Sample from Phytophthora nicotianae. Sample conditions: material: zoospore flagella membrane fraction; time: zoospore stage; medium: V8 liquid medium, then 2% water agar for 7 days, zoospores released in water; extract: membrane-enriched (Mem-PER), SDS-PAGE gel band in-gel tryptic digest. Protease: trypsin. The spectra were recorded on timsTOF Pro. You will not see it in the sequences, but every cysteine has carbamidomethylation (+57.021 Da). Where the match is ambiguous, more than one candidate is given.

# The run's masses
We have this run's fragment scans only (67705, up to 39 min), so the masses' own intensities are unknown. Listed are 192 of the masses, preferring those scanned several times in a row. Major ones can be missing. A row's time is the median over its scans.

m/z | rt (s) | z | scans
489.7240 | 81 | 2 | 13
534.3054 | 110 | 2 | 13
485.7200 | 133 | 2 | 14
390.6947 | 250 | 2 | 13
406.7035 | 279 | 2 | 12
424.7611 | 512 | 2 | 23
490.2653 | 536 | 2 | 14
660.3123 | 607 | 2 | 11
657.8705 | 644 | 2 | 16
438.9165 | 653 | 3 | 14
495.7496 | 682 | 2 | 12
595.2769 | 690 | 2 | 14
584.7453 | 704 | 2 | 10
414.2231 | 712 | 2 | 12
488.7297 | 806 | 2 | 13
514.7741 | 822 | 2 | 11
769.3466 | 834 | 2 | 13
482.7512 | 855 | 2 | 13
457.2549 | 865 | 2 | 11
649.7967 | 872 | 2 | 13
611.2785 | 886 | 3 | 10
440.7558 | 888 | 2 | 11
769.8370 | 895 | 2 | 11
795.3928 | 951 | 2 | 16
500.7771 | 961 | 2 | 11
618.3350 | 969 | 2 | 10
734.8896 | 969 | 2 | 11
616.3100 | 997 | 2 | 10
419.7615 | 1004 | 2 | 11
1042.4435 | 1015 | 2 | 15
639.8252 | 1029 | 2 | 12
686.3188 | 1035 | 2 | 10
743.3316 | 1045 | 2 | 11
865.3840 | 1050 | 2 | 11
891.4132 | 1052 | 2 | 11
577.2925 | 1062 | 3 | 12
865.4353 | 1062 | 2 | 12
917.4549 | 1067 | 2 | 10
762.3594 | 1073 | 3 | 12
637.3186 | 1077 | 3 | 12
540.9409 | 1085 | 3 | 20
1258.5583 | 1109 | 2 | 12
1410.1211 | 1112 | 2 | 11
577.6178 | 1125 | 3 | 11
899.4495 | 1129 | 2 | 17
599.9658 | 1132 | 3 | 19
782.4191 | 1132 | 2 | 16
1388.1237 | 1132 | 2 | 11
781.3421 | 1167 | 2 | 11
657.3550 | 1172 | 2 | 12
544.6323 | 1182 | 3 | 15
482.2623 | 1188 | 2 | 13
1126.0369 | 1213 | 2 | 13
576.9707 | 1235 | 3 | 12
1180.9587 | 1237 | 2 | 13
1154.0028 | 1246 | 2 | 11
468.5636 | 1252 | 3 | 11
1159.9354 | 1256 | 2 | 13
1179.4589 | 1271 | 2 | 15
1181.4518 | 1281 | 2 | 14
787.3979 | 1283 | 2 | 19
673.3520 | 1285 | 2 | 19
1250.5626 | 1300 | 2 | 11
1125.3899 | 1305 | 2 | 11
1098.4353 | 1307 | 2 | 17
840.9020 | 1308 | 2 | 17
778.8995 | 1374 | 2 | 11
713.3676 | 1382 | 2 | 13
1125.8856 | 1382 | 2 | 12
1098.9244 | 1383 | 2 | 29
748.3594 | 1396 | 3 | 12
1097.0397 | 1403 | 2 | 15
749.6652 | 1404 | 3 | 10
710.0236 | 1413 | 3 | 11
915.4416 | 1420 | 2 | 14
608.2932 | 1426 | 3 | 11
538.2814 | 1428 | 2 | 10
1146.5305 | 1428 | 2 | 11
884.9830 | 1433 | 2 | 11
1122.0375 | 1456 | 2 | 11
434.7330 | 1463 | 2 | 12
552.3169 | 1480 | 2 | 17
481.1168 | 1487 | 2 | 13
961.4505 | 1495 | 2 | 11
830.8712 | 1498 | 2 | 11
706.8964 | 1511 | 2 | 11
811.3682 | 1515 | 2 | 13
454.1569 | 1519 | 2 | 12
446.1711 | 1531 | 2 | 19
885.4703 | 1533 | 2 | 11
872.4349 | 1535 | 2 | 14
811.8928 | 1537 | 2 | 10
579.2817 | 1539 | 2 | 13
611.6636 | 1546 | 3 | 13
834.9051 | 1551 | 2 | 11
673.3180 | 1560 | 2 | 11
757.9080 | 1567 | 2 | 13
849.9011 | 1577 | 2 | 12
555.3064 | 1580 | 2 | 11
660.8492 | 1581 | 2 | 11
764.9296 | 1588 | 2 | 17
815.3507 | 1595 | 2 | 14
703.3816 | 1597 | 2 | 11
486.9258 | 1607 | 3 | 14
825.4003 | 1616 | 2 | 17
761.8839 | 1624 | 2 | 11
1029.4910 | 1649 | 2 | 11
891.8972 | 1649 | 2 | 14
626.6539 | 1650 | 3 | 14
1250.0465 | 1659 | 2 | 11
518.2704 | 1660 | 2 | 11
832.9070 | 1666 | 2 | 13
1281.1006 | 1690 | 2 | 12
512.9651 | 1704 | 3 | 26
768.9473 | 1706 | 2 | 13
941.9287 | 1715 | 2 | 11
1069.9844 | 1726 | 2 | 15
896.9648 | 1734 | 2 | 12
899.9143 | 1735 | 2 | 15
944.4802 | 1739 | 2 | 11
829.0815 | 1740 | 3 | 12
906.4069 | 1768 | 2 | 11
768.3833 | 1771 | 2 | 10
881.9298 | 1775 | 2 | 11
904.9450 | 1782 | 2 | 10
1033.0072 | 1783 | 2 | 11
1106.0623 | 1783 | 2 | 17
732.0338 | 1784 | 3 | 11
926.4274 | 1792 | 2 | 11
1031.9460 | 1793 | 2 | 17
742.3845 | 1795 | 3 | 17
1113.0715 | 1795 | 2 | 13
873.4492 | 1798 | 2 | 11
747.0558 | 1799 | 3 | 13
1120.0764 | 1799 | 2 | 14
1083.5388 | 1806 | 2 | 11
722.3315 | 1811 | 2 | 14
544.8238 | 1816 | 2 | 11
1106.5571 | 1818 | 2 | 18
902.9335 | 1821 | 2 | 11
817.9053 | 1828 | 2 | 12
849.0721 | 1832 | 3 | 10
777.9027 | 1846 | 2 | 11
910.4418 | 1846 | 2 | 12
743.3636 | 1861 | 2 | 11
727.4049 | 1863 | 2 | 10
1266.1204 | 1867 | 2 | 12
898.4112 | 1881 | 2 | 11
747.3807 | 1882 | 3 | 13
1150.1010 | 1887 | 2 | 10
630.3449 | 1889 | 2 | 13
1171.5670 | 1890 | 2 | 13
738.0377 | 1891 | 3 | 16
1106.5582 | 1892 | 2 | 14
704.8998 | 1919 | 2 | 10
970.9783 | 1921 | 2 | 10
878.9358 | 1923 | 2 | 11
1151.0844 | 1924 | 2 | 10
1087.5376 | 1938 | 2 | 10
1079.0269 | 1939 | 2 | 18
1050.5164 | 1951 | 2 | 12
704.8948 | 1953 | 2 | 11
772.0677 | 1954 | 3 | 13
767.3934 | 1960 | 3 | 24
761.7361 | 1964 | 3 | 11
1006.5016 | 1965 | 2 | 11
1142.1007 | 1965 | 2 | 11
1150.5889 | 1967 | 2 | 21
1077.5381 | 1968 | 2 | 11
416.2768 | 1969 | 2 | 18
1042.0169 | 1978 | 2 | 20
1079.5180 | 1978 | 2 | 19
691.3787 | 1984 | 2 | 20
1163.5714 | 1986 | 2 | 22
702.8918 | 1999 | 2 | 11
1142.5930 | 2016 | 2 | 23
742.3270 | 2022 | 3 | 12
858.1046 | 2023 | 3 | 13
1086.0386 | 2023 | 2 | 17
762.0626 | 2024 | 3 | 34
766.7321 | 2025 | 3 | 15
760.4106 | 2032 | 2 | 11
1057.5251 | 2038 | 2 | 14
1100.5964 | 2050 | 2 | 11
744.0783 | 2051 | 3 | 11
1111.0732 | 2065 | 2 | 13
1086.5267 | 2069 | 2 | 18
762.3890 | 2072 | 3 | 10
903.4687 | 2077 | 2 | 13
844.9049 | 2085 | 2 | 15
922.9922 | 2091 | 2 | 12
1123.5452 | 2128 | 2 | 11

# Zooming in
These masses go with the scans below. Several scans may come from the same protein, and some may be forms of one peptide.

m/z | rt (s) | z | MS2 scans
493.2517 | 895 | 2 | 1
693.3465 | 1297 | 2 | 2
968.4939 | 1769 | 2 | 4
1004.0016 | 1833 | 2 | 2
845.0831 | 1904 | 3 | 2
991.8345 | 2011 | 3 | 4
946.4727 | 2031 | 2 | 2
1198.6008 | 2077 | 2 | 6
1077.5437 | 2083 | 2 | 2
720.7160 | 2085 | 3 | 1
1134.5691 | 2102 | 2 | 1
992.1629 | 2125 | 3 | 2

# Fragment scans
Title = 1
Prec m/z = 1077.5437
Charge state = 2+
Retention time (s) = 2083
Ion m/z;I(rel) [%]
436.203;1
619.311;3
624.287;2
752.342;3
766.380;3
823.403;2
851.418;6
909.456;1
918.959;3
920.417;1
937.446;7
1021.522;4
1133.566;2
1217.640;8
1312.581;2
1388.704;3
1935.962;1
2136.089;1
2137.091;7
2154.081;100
Peptide: FAVTEAFGNPVGIVQSTSSDK
Estimated confidence: secure
Identified fragments: y4+ = 436.20, b6+ = 619.31, y6+ = 624.29, y7+ = 752.34, b7+ = 766.38, b8+ = 823.40, y8+ = 851.42, a9+ = 909.46, y18++ = 918.96, b9-NH3+ = 920.42, b9+ = 937.45, y10+ = 1021.52, b11+ = 1133.57, y12+ = 1217.64, y14+ = 1388.70, y19+ = 1935.96, precursor+ = 2154.08

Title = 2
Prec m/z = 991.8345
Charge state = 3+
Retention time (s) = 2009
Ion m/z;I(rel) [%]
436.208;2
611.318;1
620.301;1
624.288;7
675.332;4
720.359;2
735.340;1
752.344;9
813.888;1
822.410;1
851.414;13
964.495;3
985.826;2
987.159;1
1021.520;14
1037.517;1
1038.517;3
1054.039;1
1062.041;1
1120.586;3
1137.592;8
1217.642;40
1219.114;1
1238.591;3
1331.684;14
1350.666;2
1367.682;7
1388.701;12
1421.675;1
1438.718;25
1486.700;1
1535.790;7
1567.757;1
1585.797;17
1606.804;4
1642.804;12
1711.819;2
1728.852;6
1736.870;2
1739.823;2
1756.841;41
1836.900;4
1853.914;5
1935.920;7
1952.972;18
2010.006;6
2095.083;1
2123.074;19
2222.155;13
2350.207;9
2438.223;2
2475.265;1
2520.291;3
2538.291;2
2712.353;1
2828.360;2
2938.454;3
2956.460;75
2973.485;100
Compared with scan 1, the neutral mass is about 819.41 Da heavier. Recurring here: scan 1's y4+, y6+, y7+, y8+, y10+, y12+ and y14+. Shifted by that mass: scan 1's b6+ to 1438.72 (b13+ here), b7+ to 1585.80 (b14+ here), b8+ to 1642.80 (b15+ here), b9+ to 1756.84 (b16+ here), b11+ to 1952.97 (b18+ here).
Peptide: NNVLHQNFAVTEAFGNPVGIVQSTSSDK
Estimated confidence: secure
Identified fragments: y4+ = 436.21, y6+ = 624.29, b12-H2O++ = 675.33, y7+ = 752.34, y8+ = 851.41, y9+ = 964.50, precursor-H2O+++ = 985.83, y10+ = 1021.52, b9+ = 1038.52, b20++ = 1062.04, y11+ = 1120.59, b10+ = 1137.59, y12+ = 1217.64, b23++ = 1219.11, y13+ = 1331.68, b12-NH3+ = 1350.67, b12+ = 1367.68, y14+ = 1388.70, b13-NH3+ = 1421.68, b13+ = 1438.72, y15+ = 1535.79, b14-H2O+ = 1567.76, b14+ = 1585.80, y16+ = 1606.80, b15+ = 1642.80, a16+ = 1728.85, b16-NH3+ = 1739.82, b16+ = 1756.84, y18+ = 1836.90, b17+ = 1853.91, b18-NH3+ = 1935.92, b18+ = 1952.97, b19+ = 2010.01, a20+ = 2095.08, b20+ = 2123.07, b21+ = 2222.16, b22+ = 2350.21, b24-H2O+ = 2520.29, b24+ = 2538.29, b26+ = 2712.35, precursor+ = 2973.49

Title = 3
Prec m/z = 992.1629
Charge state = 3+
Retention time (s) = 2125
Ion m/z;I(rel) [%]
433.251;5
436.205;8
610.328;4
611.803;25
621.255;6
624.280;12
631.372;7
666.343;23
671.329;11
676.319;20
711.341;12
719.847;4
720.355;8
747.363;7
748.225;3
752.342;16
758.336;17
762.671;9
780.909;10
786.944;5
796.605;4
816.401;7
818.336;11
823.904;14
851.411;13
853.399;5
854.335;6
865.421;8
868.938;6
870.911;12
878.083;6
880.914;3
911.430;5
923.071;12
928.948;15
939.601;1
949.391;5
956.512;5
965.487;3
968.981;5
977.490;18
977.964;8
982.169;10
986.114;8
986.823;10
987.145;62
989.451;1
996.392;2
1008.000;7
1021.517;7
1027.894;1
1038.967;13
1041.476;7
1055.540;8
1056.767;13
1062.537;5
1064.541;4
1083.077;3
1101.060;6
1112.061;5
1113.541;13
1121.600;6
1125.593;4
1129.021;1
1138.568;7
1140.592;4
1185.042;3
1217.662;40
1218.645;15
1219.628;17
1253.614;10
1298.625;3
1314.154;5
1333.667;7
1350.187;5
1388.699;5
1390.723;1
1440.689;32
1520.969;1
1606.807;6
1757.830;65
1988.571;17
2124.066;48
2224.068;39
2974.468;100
Peptide: N[Deamidated]NVLHQNFAVTEAFGNPVGIVQSTSSDK
Estimated confidence: uncertain
Close rivals: NN[Deamidated]VLHQNFAVTEAFGNPVGIVQSTSSDK [outside chance]; NNVLHQN[Deamidated]FAVTEAFGNPVGIVQSTSSDK [outside chance]; NNVLHQ[Deamidated]NFAVTEAFGNPVGIVQSTSSDK [outside chance]
The fragments leave the site open.
Identified fragments under the best match: y4+ = 436.21, b11-NH3++ = 611.80, y6+ = 624.28, y13++ = 666.34, b12-NH3++ = 676.32, b13-H2O++ = 711.34, b13++ = 720.36, y7+ = 752.34, y8+ = 851.41, b16-NH3++ = 870.91, b18-NH3++ = 968.98, b18++ = 977.49, y10+ = 1021.52, b20++ = 1062.54, b21++ = 1112.06, b10+ = 1138.57, b23++ = 1219.63, y14+ = 1388.70, y16+ = 1606.81, b16+ = 1757.83, b20+ = 2124.07, precursor+ = 2974.47

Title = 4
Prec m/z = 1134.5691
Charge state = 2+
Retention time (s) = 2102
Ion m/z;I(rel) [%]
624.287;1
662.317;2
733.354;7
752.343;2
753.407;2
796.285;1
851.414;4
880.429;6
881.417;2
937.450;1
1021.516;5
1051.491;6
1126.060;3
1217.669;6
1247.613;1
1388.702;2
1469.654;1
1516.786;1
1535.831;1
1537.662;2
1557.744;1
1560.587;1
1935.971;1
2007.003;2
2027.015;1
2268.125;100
Compared with scan 1, the neutral mass is about 114.05 Da heavier. Shared peaks include that scan's y6+, y7+, y8+, y10+, y14+ and y19+. Shifted by that mass: scan 1's b6+ to 733.35 (b7+ here), b7+ to 880.43 (b8+ here), b8+ to 937.45 (b9+ here), b9+ to 1051.49 (b10+ here), b11+ to 1247.61 (b12+ here).
Peptide: NFAVTEAFGNPVGIVQSTSSDK
Estimated confidence: secure
Identified fragments: y6+ = 624.29, b6+ = 662.32, b7+ = 733.35, y7+ = 752.34, y8+ = 851.41, b8+ = 880.43, b9+ = 937.45, y10+ = 1021.52, b10+ = 1051.49, precursor-NH3++ = 1126.06, b12+ = 1247.61, y14+ = 1388.70, b15+ = 1516.79, y19+ = 1935.97, b20+ = 2007.00, precursor+ = 2268.13

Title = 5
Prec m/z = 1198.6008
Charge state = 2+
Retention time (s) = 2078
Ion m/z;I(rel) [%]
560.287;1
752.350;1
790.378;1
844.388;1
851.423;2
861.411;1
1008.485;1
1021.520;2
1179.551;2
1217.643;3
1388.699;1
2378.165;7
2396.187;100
Compared with scan 4, this peptide measures about 128.06 Da heavier. The peaks in common include that scan's y7+, y8+, y10+ and y14+. Shifted by that mass: that scan's b6+ to 790.38 (b7+ here), b7+ to 861.41 (b8+ here), b8+ to 1008.49 (b9+ here), b10+ to 1179.55 (b11+ here).
Peptide: QNFAVTEAFGNPVGIVQSTSSDK
Estimated confidence: probable
Identified fragments: b5+ = 560.29, y7+ = 752.35, b7+ = 790.38, b8-NH3+ = 844.39, y8+ = 851.42, b8+ = 861.41, b9+ = 1008.49, y10+ = 1021.52, b11+ = 1179.55, y12+ = 1217.64, y14+ = 1388.70, precursor+ = 2396.19

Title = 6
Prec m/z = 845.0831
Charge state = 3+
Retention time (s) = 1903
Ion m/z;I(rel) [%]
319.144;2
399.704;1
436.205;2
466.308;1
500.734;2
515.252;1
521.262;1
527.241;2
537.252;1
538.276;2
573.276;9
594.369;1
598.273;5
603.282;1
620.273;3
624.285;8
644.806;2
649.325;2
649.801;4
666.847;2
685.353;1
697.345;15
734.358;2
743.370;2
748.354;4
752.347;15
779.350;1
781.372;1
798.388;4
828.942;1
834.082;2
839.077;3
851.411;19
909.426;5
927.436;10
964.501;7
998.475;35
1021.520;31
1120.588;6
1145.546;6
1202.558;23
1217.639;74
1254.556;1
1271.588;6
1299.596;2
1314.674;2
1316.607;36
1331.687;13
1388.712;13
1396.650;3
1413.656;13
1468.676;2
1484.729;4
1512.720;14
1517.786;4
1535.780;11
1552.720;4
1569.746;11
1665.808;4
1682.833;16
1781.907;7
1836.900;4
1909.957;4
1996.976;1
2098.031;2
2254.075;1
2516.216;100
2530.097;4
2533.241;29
Compared with scan 5, the neutral mass is about 137.04 Da heavier. Shared peaks include that scan's y7+, y8+, y10+, y12+ and y14+. Moved by the same mass: that scan's b7+ to 927.44 (b8+ here), b9+ to 1145.55 (b10+ here), b11+ to 1316.61 (b12+ here).
Peptide: HQNFAVTEAFGNPVGIVQSTSSDK
Estimated confidence: secure
Identified fragments: b7++ = 399.70, y4+ = 436.21, b4+ = 527.24, y5+ = 537.25, b10++ = 573.28, b5+ = 598.27, y6+ = 624.29, b12-H2O++ = 649.80, b6+ = 697.35, b14-NH3++ = 748.35, y7+ = 752.35, b7-NH3+ = 781.37, b7+ = 798.39, precursor-H2O+++ = 839.08, y8+ = 851.41, b8-H2O+ = 909.43, b8+ = 927.44, y9+ = 964.50, b9+ = 998.48, y10+ = 1021.52, y11+ = 1120.59, b10+ = 1145.55, b11+ = 1202.56, y12+ = 1217.64, b12-NH3+ = 1299.60, y13-NH3+ = 1314.67, b12+ = 1316.61, y13+ = 1331.69, y14+ = 1388.71, b13-NH3+ = 1396.65, b13+ = 1413.66, a14+ = 1484.73, b14+ = 1512.72, y15-H2O+ = 1517.79, y15+ = 1535.78, b15-NH3+ = 1552.72, b15+ = 1569.75, b16-NH3+ = 1665.81, b16+ = 1682.83, b17+ = 1781.91, y18+ = 1836.90, b18+ = 1909.96, b19+ = 1996.98, b20+ = 2098.03, b22-H2O+ = 2254.08, precursor+ = 2533.24

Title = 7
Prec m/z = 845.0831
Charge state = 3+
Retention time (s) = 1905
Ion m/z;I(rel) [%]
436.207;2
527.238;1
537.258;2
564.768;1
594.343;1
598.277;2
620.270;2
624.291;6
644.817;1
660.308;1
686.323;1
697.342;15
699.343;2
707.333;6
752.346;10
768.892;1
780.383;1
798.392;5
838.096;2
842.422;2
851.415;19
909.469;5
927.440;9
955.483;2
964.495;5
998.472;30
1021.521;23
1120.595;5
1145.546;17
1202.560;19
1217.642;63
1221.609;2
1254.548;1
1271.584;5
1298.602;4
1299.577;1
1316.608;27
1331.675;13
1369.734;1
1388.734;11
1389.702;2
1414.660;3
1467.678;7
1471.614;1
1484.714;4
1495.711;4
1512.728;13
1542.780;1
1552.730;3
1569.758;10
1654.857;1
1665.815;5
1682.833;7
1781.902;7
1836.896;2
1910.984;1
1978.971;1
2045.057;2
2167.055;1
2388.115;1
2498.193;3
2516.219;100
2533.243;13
Same precursor as scan 6 and at about the same time. The peaks in common include scan 6's y7+, y8+, y9+, y10+, y11+, y12+, y13+ and y18+.
Peptide: HQNFAVTEAFGNPVGIVQSTSSDK
Estimated confidence: secure
Identified fragments: y4+ = 436.21, b4+ = 527.24, y5+ = 537.26, b10-NH3++ = 564.77, b5+ = 598.28, y6+ = 624.29, b6+ = 697.34, b13++ = 707.33, y7+ = 752.35, b7-H2O+ = 780.38, b7+ = 798.39, y8+ = 851.42, b8+ = 927.44, b18++ = 955.48, y9+ = 964.50, b9+ = 998.47, y10+ = 1021.52, y11+ = 1120.60, b10+ = 1145.55, b11+ = 1202.56, y12+ = 1217.64, b12-H2O+ = 1298.60, b12-NH3+ = 1299.58, b12+ = 1316.61, y13+ = 1331.68, b14-NH3+ = 1495.71, b14+ = 1512.73, b15-NH3+ = 1552.73, b15+ = 1569.76, b16-NH3+ = 1665.82, b16+ = 1682.83, b17+ = 1781.90, y18+ = 1836.90, b19-H2O+ = 1978.97, b21-H2O+ = 2167.06, precursor+ = 2533.24

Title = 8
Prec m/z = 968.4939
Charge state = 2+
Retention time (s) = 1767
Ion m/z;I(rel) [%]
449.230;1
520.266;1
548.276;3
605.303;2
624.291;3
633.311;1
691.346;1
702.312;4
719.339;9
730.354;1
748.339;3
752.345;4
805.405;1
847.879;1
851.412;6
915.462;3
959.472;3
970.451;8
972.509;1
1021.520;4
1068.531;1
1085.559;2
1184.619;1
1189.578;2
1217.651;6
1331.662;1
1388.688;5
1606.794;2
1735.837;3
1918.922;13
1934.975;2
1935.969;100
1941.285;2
Against scan 1, the neutral mass is about 218.10 Da lighter. The peaks in common include that scan's y6+, y7+, y8+, y10+, y12+ and y14+. Shifted by that mass: that scan's b7+ to 548.28 (b5+ here), b8+ to 605.30 (b6+ here), b9+ to 719.34 (b7+ here), b11+ to 915.46 (b9+ here).
Peptide: VTEAFGNPVGIVQSTSSDK
Estimated confidence: secure
Identified fragments: b5+ = 548.28, b6+ = 605.30, y6+ = 624.29, a7+ = 691.35, b7-NH3+ = 702.31, b7+ = 719.34, y7+ = 752.35, y8+ = 851.41, b9+ = 915.46, precursor-H2O++ = 959.47, y10+ = 1021.52, b11-NH3+ = 1068.53, b11+ = 1085.56, b12+ = 1184.62, y12+ = 1217.65, y13+ = 1331.66, y14+ = 1388.69, y16+ = 1606.79, y17+ = 1735.84, precursor+ = 1935.97

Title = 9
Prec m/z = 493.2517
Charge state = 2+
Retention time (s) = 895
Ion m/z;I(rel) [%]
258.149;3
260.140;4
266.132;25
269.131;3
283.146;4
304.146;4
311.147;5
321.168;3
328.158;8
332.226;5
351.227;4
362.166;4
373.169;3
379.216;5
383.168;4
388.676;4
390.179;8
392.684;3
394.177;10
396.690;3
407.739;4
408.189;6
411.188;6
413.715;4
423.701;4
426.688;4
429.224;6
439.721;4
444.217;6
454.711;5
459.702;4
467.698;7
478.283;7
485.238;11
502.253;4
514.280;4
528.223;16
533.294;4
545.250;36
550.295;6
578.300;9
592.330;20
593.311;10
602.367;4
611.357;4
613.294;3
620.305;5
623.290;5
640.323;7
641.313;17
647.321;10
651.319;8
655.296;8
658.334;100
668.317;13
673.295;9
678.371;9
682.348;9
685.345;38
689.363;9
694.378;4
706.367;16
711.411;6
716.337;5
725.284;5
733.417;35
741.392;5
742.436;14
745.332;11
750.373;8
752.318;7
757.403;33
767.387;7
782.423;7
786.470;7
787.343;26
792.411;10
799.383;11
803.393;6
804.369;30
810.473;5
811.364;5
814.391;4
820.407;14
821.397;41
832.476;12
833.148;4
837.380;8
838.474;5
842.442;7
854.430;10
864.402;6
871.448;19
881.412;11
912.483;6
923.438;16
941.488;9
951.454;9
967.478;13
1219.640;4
Peptide: NNVLHQNF
Estimated confidence: secure
Identified fragments: y3-H2O+ = 390.18, y3+ = 408.19, internal-VLHQ = 478.28, y4-NH3+ = 528.22, y4+ = 545.25, b5+ = 578.30, y5-NH3+ = 641.31, y5+ = 658.33, a6+ = 678.37, b6+ = 706.37, y6+ = 757.40, a7+ = 792.41, b7-NH3+ = 803.39, b7+ = 820.41, y7-NH3+ = 854.43, y7+ = 871.45

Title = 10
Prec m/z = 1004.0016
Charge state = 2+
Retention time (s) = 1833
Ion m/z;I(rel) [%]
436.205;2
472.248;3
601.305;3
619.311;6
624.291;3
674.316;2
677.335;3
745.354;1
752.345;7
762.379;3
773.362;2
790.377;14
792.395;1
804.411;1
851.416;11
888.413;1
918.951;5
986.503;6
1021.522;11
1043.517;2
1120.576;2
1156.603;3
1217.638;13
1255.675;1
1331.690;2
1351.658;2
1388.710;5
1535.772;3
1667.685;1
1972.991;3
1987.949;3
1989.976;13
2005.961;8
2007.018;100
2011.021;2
Relative to scan 8, this peptide measures about 71.02 Da heavier. Recurring here: scan 8's y6+, y7+, y8+, y10+, y12+, y13+ and y14+.
Peptide: AVTEAFGNPVGIVQSTSSDK
Estimated confidence: secure
Identified fragments: y4+ = 436.21, b5+ = 472.25, b6-H2O+ = 601.31, b6+ = 619.31, y6+ = 624.29, y7+ = 752.35, a8+ = 762.38, b8+ = 790.38, y8+ = 851.42, y18++ = 918.95, b10+ = 986.50, y10+ = 1021.52, b11+ = 1043.52, y11+ = 1120.58, b12+ = 1156.60, y12+ = 1217.64, b13+ = 1255.68, y13+ = 1331.69, y14+ = 1388.71, y15+ = 1535.77, precursor+ = 2007.02

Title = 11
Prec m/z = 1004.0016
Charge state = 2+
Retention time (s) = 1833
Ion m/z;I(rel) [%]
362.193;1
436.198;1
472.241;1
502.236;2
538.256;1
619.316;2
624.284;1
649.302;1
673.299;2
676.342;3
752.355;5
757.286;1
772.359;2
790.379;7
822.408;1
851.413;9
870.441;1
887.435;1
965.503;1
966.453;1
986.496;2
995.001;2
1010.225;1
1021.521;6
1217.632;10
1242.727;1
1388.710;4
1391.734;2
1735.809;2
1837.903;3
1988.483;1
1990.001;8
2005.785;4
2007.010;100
Same precursor as scan 10 and at about the same time. The peaks in common include scan 10's b10+, y4+, y6+, y7+, y8+, y10+, y12+ and y14+.
Peptide: AVTEAFGNPVGIVQSTSSDK
Estimated confidence: secure
Identified fragments: y4+ = 436.20, b5+ = 472.24, b6+ = 619.32, y6+ = 624.28, b7+ = 676.34, y7+ = 752.36, b8-H2O+ = 772.36, b8+ = 790.38, y8+ = 851.41, b9+ = 887.44, b10+ = 986.50, precursor-H2O++ = 995.00, y10+ = 1021.52, y12+ = 1217.63, y14+ = 1388.71, precursor+ = 2007.01

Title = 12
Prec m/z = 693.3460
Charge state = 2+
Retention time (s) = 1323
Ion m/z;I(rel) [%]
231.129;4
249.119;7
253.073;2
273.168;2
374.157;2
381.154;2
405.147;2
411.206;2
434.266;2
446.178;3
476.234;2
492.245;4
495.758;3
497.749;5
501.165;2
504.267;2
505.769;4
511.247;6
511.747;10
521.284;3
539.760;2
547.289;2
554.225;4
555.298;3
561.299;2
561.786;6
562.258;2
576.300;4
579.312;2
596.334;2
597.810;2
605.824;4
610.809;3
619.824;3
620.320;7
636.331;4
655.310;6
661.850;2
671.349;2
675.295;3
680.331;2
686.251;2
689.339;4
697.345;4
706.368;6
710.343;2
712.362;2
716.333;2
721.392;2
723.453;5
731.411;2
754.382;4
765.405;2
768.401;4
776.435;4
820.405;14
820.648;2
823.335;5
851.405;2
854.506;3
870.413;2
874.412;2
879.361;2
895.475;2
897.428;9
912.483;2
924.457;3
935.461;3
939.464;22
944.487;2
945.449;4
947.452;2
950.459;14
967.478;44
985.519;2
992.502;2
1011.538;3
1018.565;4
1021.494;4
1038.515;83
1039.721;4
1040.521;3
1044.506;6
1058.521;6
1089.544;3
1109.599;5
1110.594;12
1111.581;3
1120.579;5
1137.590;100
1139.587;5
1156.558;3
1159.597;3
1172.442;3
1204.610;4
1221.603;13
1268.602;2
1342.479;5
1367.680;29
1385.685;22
Relative to scan 9, this peptide measures about 400.19 Da heavier. Shared peaks include scan 9's b6+ and b7+. Shifted by that mass: scan 9's y4+ to 945.45 (y8+ here), y5+ to 1058.52 (y9+ here).
Peptide: NNVLHQNFAVTE
Estimated confidence: secure
Identified fragments: b9-NH3++ = 511.25, y10++ = 579.31, b11-H2O++ = 610.81, b11++ = 619.82, y11++ = 636.33, y6+ = 680.33, b6-NH3+ = 689.34, b6+ = 706.37, b7+ = 820.41, y8+ = 945.45, b8-NH3+ = 950.46, b8+ = 967.48, b9-NH3+ = 1021.49, b9+ = 1038.52, y9-H2O+ = 1040.52, y9+ = 1058.52, a10+ = 1109.60, b10-NH3+ = 1120.58, b10+ = 1137.59, y10-H2O+ = 1139.59, b11-NH3+ = 1221.60, precursor+ = 1385.69

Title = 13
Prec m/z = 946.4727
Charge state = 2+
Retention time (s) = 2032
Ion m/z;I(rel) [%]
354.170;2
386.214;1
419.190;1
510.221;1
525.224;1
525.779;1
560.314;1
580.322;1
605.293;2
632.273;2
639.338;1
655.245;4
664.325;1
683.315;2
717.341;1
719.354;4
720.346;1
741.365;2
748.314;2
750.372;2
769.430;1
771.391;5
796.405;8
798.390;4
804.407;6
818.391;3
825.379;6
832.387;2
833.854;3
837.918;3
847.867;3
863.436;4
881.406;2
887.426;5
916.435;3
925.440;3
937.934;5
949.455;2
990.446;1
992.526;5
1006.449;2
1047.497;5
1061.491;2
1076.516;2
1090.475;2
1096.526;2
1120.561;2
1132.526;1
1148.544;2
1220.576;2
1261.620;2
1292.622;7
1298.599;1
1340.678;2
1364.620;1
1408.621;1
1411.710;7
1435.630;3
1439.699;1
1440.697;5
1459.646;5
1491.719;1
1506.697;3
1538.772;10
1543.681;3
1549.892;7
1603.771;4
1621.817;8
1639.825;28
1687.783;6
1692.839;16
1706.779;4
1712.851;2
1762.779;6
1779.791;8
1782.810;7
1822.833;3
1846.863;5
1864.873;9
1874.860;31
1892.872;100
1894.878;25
Peptide: AIVHDM[Oxidation]LPVGADGFVTAY
Estimated confidence: favoured
Identified fragments: y3+ = 354.17, internal-DGFV = 419.19, b6+ = 683.32, b14++ = 720.35, b7+ = 796.41, y8-H2O+ = 825.38, b9+ = 992.53, y11+ = 1096.53, b11+ = 1120.56, b13+ = 1292.62, a14+ = 1411.71, b14+ = 1439.70, b15+ = 1538.77, b16-H2O+ = 1621.82, b16+ = 1639.83, b17-H2O+ = 1692.84

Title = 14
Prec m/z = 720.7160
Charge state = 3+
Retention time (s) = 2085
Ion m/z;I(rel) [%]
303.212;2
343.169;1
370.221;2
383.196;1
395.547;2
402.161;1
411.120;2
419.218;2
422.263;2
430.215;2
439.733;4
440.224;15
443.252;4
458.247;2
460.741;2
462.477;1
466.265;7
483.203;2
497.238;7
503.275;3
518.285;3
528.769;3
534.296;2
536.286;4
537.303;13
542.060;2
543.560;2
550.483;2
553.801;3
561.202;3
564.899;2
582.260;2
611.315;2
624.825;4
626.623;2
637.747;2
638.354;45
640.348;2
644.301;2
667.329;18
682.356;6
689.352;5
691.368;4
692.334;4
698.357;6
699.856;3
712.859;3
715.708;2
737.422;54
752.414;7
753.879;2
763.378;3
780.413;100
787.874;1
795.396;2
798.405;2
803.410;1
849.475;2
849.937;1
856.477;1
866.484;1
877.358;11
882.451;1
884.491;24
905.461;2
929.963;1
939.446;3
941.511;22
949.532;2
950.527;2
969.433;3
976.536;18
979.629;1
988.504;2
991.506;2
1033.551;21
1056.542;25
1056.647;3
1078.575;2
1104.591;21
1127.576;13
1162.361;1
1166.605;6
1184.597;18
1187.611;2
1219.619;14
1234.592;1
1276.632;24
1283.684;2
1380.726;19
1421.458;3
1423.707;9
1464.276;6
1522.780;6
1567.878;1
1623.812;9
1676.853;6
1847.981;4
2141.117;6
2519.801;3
Peptide: AIVHDMLPVGADGFVTAYVGK
Estimated confidence: secure
Identified fragments: y4+ = 466.27, internal-VHDM = 483.20, internal-PVGADG = 497.24, y10++ = 528.77, b5+ = 536.29, y5+ = 537.30, y6+ = 638.35, b6+ = 667.33, y14-NH3++ = 682.36, y7+ = 737.42, a7+ = 752.41, b7+ = 780.41, b16-H2O++ = 803.41, y8-H2O+ = 866.48, y8+ = 884.49, y18-H2O++ = 929.96, y9+ = 941.51, b9+ = 976.54, y19++ = 988.50, b10+ = 1033.55, y10+ = 1056.54, b11+ = 1104.59, y11+ = 1127.58, y12-H2O+ = 1166.61, y12+ = 1184.60, b12+ = 1219.62, b13+ = 1276.63, y13+ = 1283.68, y14+ = 1380.73, b14+ = 1423.71, b15+ = 1522.78, b16+ = 1623.81, b17-H2O+ = 1676.85

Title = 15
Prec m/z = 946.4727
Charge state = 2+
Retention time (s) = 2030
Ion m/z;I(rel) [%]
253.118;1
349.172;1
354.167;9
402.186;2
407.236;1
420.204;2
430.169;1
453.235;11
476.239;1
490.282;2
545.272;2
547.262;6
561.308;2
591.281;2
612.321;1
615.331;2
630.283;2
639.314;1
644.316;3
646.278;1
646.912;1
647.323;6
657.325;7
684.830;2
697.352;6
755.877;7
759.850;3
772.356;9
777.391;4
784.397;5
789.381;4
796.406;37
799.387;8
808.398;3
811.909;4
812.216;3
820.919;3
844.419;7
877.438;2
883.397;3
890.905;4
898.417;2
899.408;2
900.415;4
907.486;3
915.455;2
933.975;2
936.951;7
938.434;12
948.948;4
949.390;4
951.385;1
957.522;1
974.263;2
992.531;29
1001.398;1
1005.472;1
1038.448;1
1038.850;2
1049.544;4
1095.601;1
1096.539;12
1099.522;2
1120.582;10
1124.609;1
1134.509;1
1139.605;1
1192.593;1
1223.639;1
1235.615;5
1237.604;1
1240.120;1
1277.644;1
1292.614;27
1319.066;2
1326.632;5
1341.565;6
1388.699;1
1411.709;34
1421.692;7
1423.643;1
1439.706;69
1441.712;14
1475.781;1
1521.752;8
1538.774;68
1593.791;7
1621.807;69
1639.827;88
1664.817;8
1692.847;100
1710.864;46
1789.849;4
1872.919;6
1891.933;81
Peptide: AIVHDM[Oxidation]LPVGADGFVTAY
Estimated confidence: secure
Identified fragments: y2+ = 253.12, y3+ = 354.17, y4+ = 453.24, y6-H2O+ = 639.31, y6+ = 657.33, y7+ = 772.36, b7+ = 796.41, y9+ = 900.42, b9+ = 992.53, b10+ = 1049.54, y11+ = 1096.54, b11+ = 1120.58, b12+ = 1235.62, a14+ = 1411.71, b14-H2O+ = 1421.69, b14+ = 1439.71, b15+ = 1538.77, b16-H2O+ = 1621.81, b16+ = 1639.83, b17-H2O+ = 1692.85, b17+ = 1710.86, precursor+ = 1891.93

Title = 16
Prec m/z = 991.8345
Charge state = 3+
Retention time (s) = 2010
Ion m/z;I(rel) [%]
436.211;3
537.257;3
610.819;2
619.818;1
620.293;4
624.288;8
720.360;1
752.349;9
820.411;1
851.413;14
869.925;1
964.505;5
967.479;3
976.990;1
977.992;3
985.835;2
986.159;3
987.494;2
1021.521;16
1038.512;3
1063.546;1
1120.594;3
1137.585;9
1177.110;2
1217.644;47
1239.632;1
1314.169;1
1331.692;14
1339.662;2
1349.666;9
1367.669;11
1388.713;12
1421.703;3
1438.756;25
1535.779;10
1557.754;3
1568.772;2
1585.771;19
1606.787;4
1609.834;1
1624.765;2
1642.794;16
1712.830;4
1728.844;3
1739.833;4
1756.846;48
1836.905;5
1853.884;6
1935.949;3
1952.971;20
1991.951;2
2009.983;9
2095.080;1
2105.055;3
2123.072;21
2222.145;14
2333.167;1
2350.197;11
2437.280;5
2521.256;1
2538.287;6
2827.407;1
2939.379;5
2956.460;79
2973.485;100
Same precursor as scan 2 and at about the same time. Recurring here: that scan's y10+, y11+, y12+, y13+, y14+, y15+, y16+ and y18+.
Peptide: NNVLHQNFAVTEAFGNPVGIVQSTSSDK
Estimated confidence: secure
Identified fragments: y4+ = 436.21, y5+ = 537.26, b11-H2O++ = 610.82, b11++ = 619.82, y6+ = 624.29, y7+ = 752.35, b7+ = 820.41, y8+ = 851.41, b16-H2O++ = 869.93, y9+ = 964.51, b8+ = 967.48, b18++ = 976.99, precursor-H2O+++ = 985.84, precursor-NH3+++ = 986.16, y10+ = 1021.52, b9+ = 1038.51, y11+ = 1120.59, b10+ = 1137.59, y12+ = 1217.64, y13+ = 1331.69, b12-H2O+ = 1349.67, b12+ = 1367.67, y14+ = 1388.71, b13-NH3+ = 1421.70, y15+ = 1535.78, b14-NH3+ = 1568.77, b14+ = 1585.77, y16+ = 1606.79, b15-H2O+ = 1624.77, b15+ = 1642.79, a16+ = 1728.84, b16-NH3+ = 1739.83, b16+ = 1756.85, y18+ = 1836.91, b17+ = 1853.88, y19+ = 1935.95, b18+ = 1952.97, b19-H2O+ = 1991.95, b19+ = 2009.98, a20+ = 2095.08, b20-H2O+ = 2105.06, b20+ = 2123.07, b21+ = 2222.15, b22-NH3+ = 2333.17, b22+ = 2350.20, b24-NH3+ = 2521.26, b24+ = 2538.29, b27+ = 2827.41, precursor+ = 2973.49

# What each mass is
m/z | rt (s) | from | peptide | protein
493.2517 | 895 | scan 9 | NNVLHQNF | Uncharacterized protein (A0A0W8BV22)
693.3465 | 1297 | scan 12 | NNVLHQNFAVTE | Uncharacterized protein (A0A0W8BV22)
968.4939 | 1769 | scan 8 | VTEAFGNPVGIVQSTSSDK | Uncharacterized protein (A0A0W8BV22)
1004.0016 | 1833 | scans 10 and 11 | AVTEAFGNPVGIVQSTSSDK | Uncharacterized protein (A0A0W8BV22)
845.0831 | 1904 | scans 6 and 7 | HQNFAVTEAFGNPVGIVQSTSSDK | Uncharacterized protein (A0A0W8BV22)
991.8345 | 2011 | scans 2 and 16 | NNVLHQNFAVTEAFGNPVGIVQSTSSDK | Uncharacterized protein (A0A0W8BV22)
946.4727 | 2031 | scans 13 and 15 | AIVHDM[Oxidation]LPVGADGFVTAY | Uncharacterized protein (A0A0W8BV22)
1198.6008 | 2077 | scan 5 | QNFAVTEAFGNPVGIVQSTSSDK | Uncharacterized protein (A0A0W8BV22)
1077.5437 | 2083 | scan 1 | FAVTEAFGNPVGIVQSTSSDK | Uncharacterized protein (A0A0W8BV22)
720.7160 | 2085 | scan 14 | AIVHDMLPVGADGFVTAYVGK | Uncharacterized protein (A0A0W8BV22)
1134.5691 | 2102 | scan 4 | NFAVTEAFGNPVGIVQSTSSDK | Uncharacterized protein (A0A0W8BV22)
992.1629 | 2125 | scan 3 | N[Deamidated]NVLHQNFAVTEAFGNPVGIVQSTSSDK (site uncertain) | Uncharacterized protein (A0A0W8BV22)

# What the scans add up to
- Scans 1, 2, 3, 4, 5, 6, 7, 8, 9, 10, 11, 12, 14, 15 and 16: 11 peptides of Uncharacterized protein (AM587_10008044, A0A0W8BV22). These scans cover residues 481-501 and 503-530 of its 604 residues. Scan 13 may belong here too.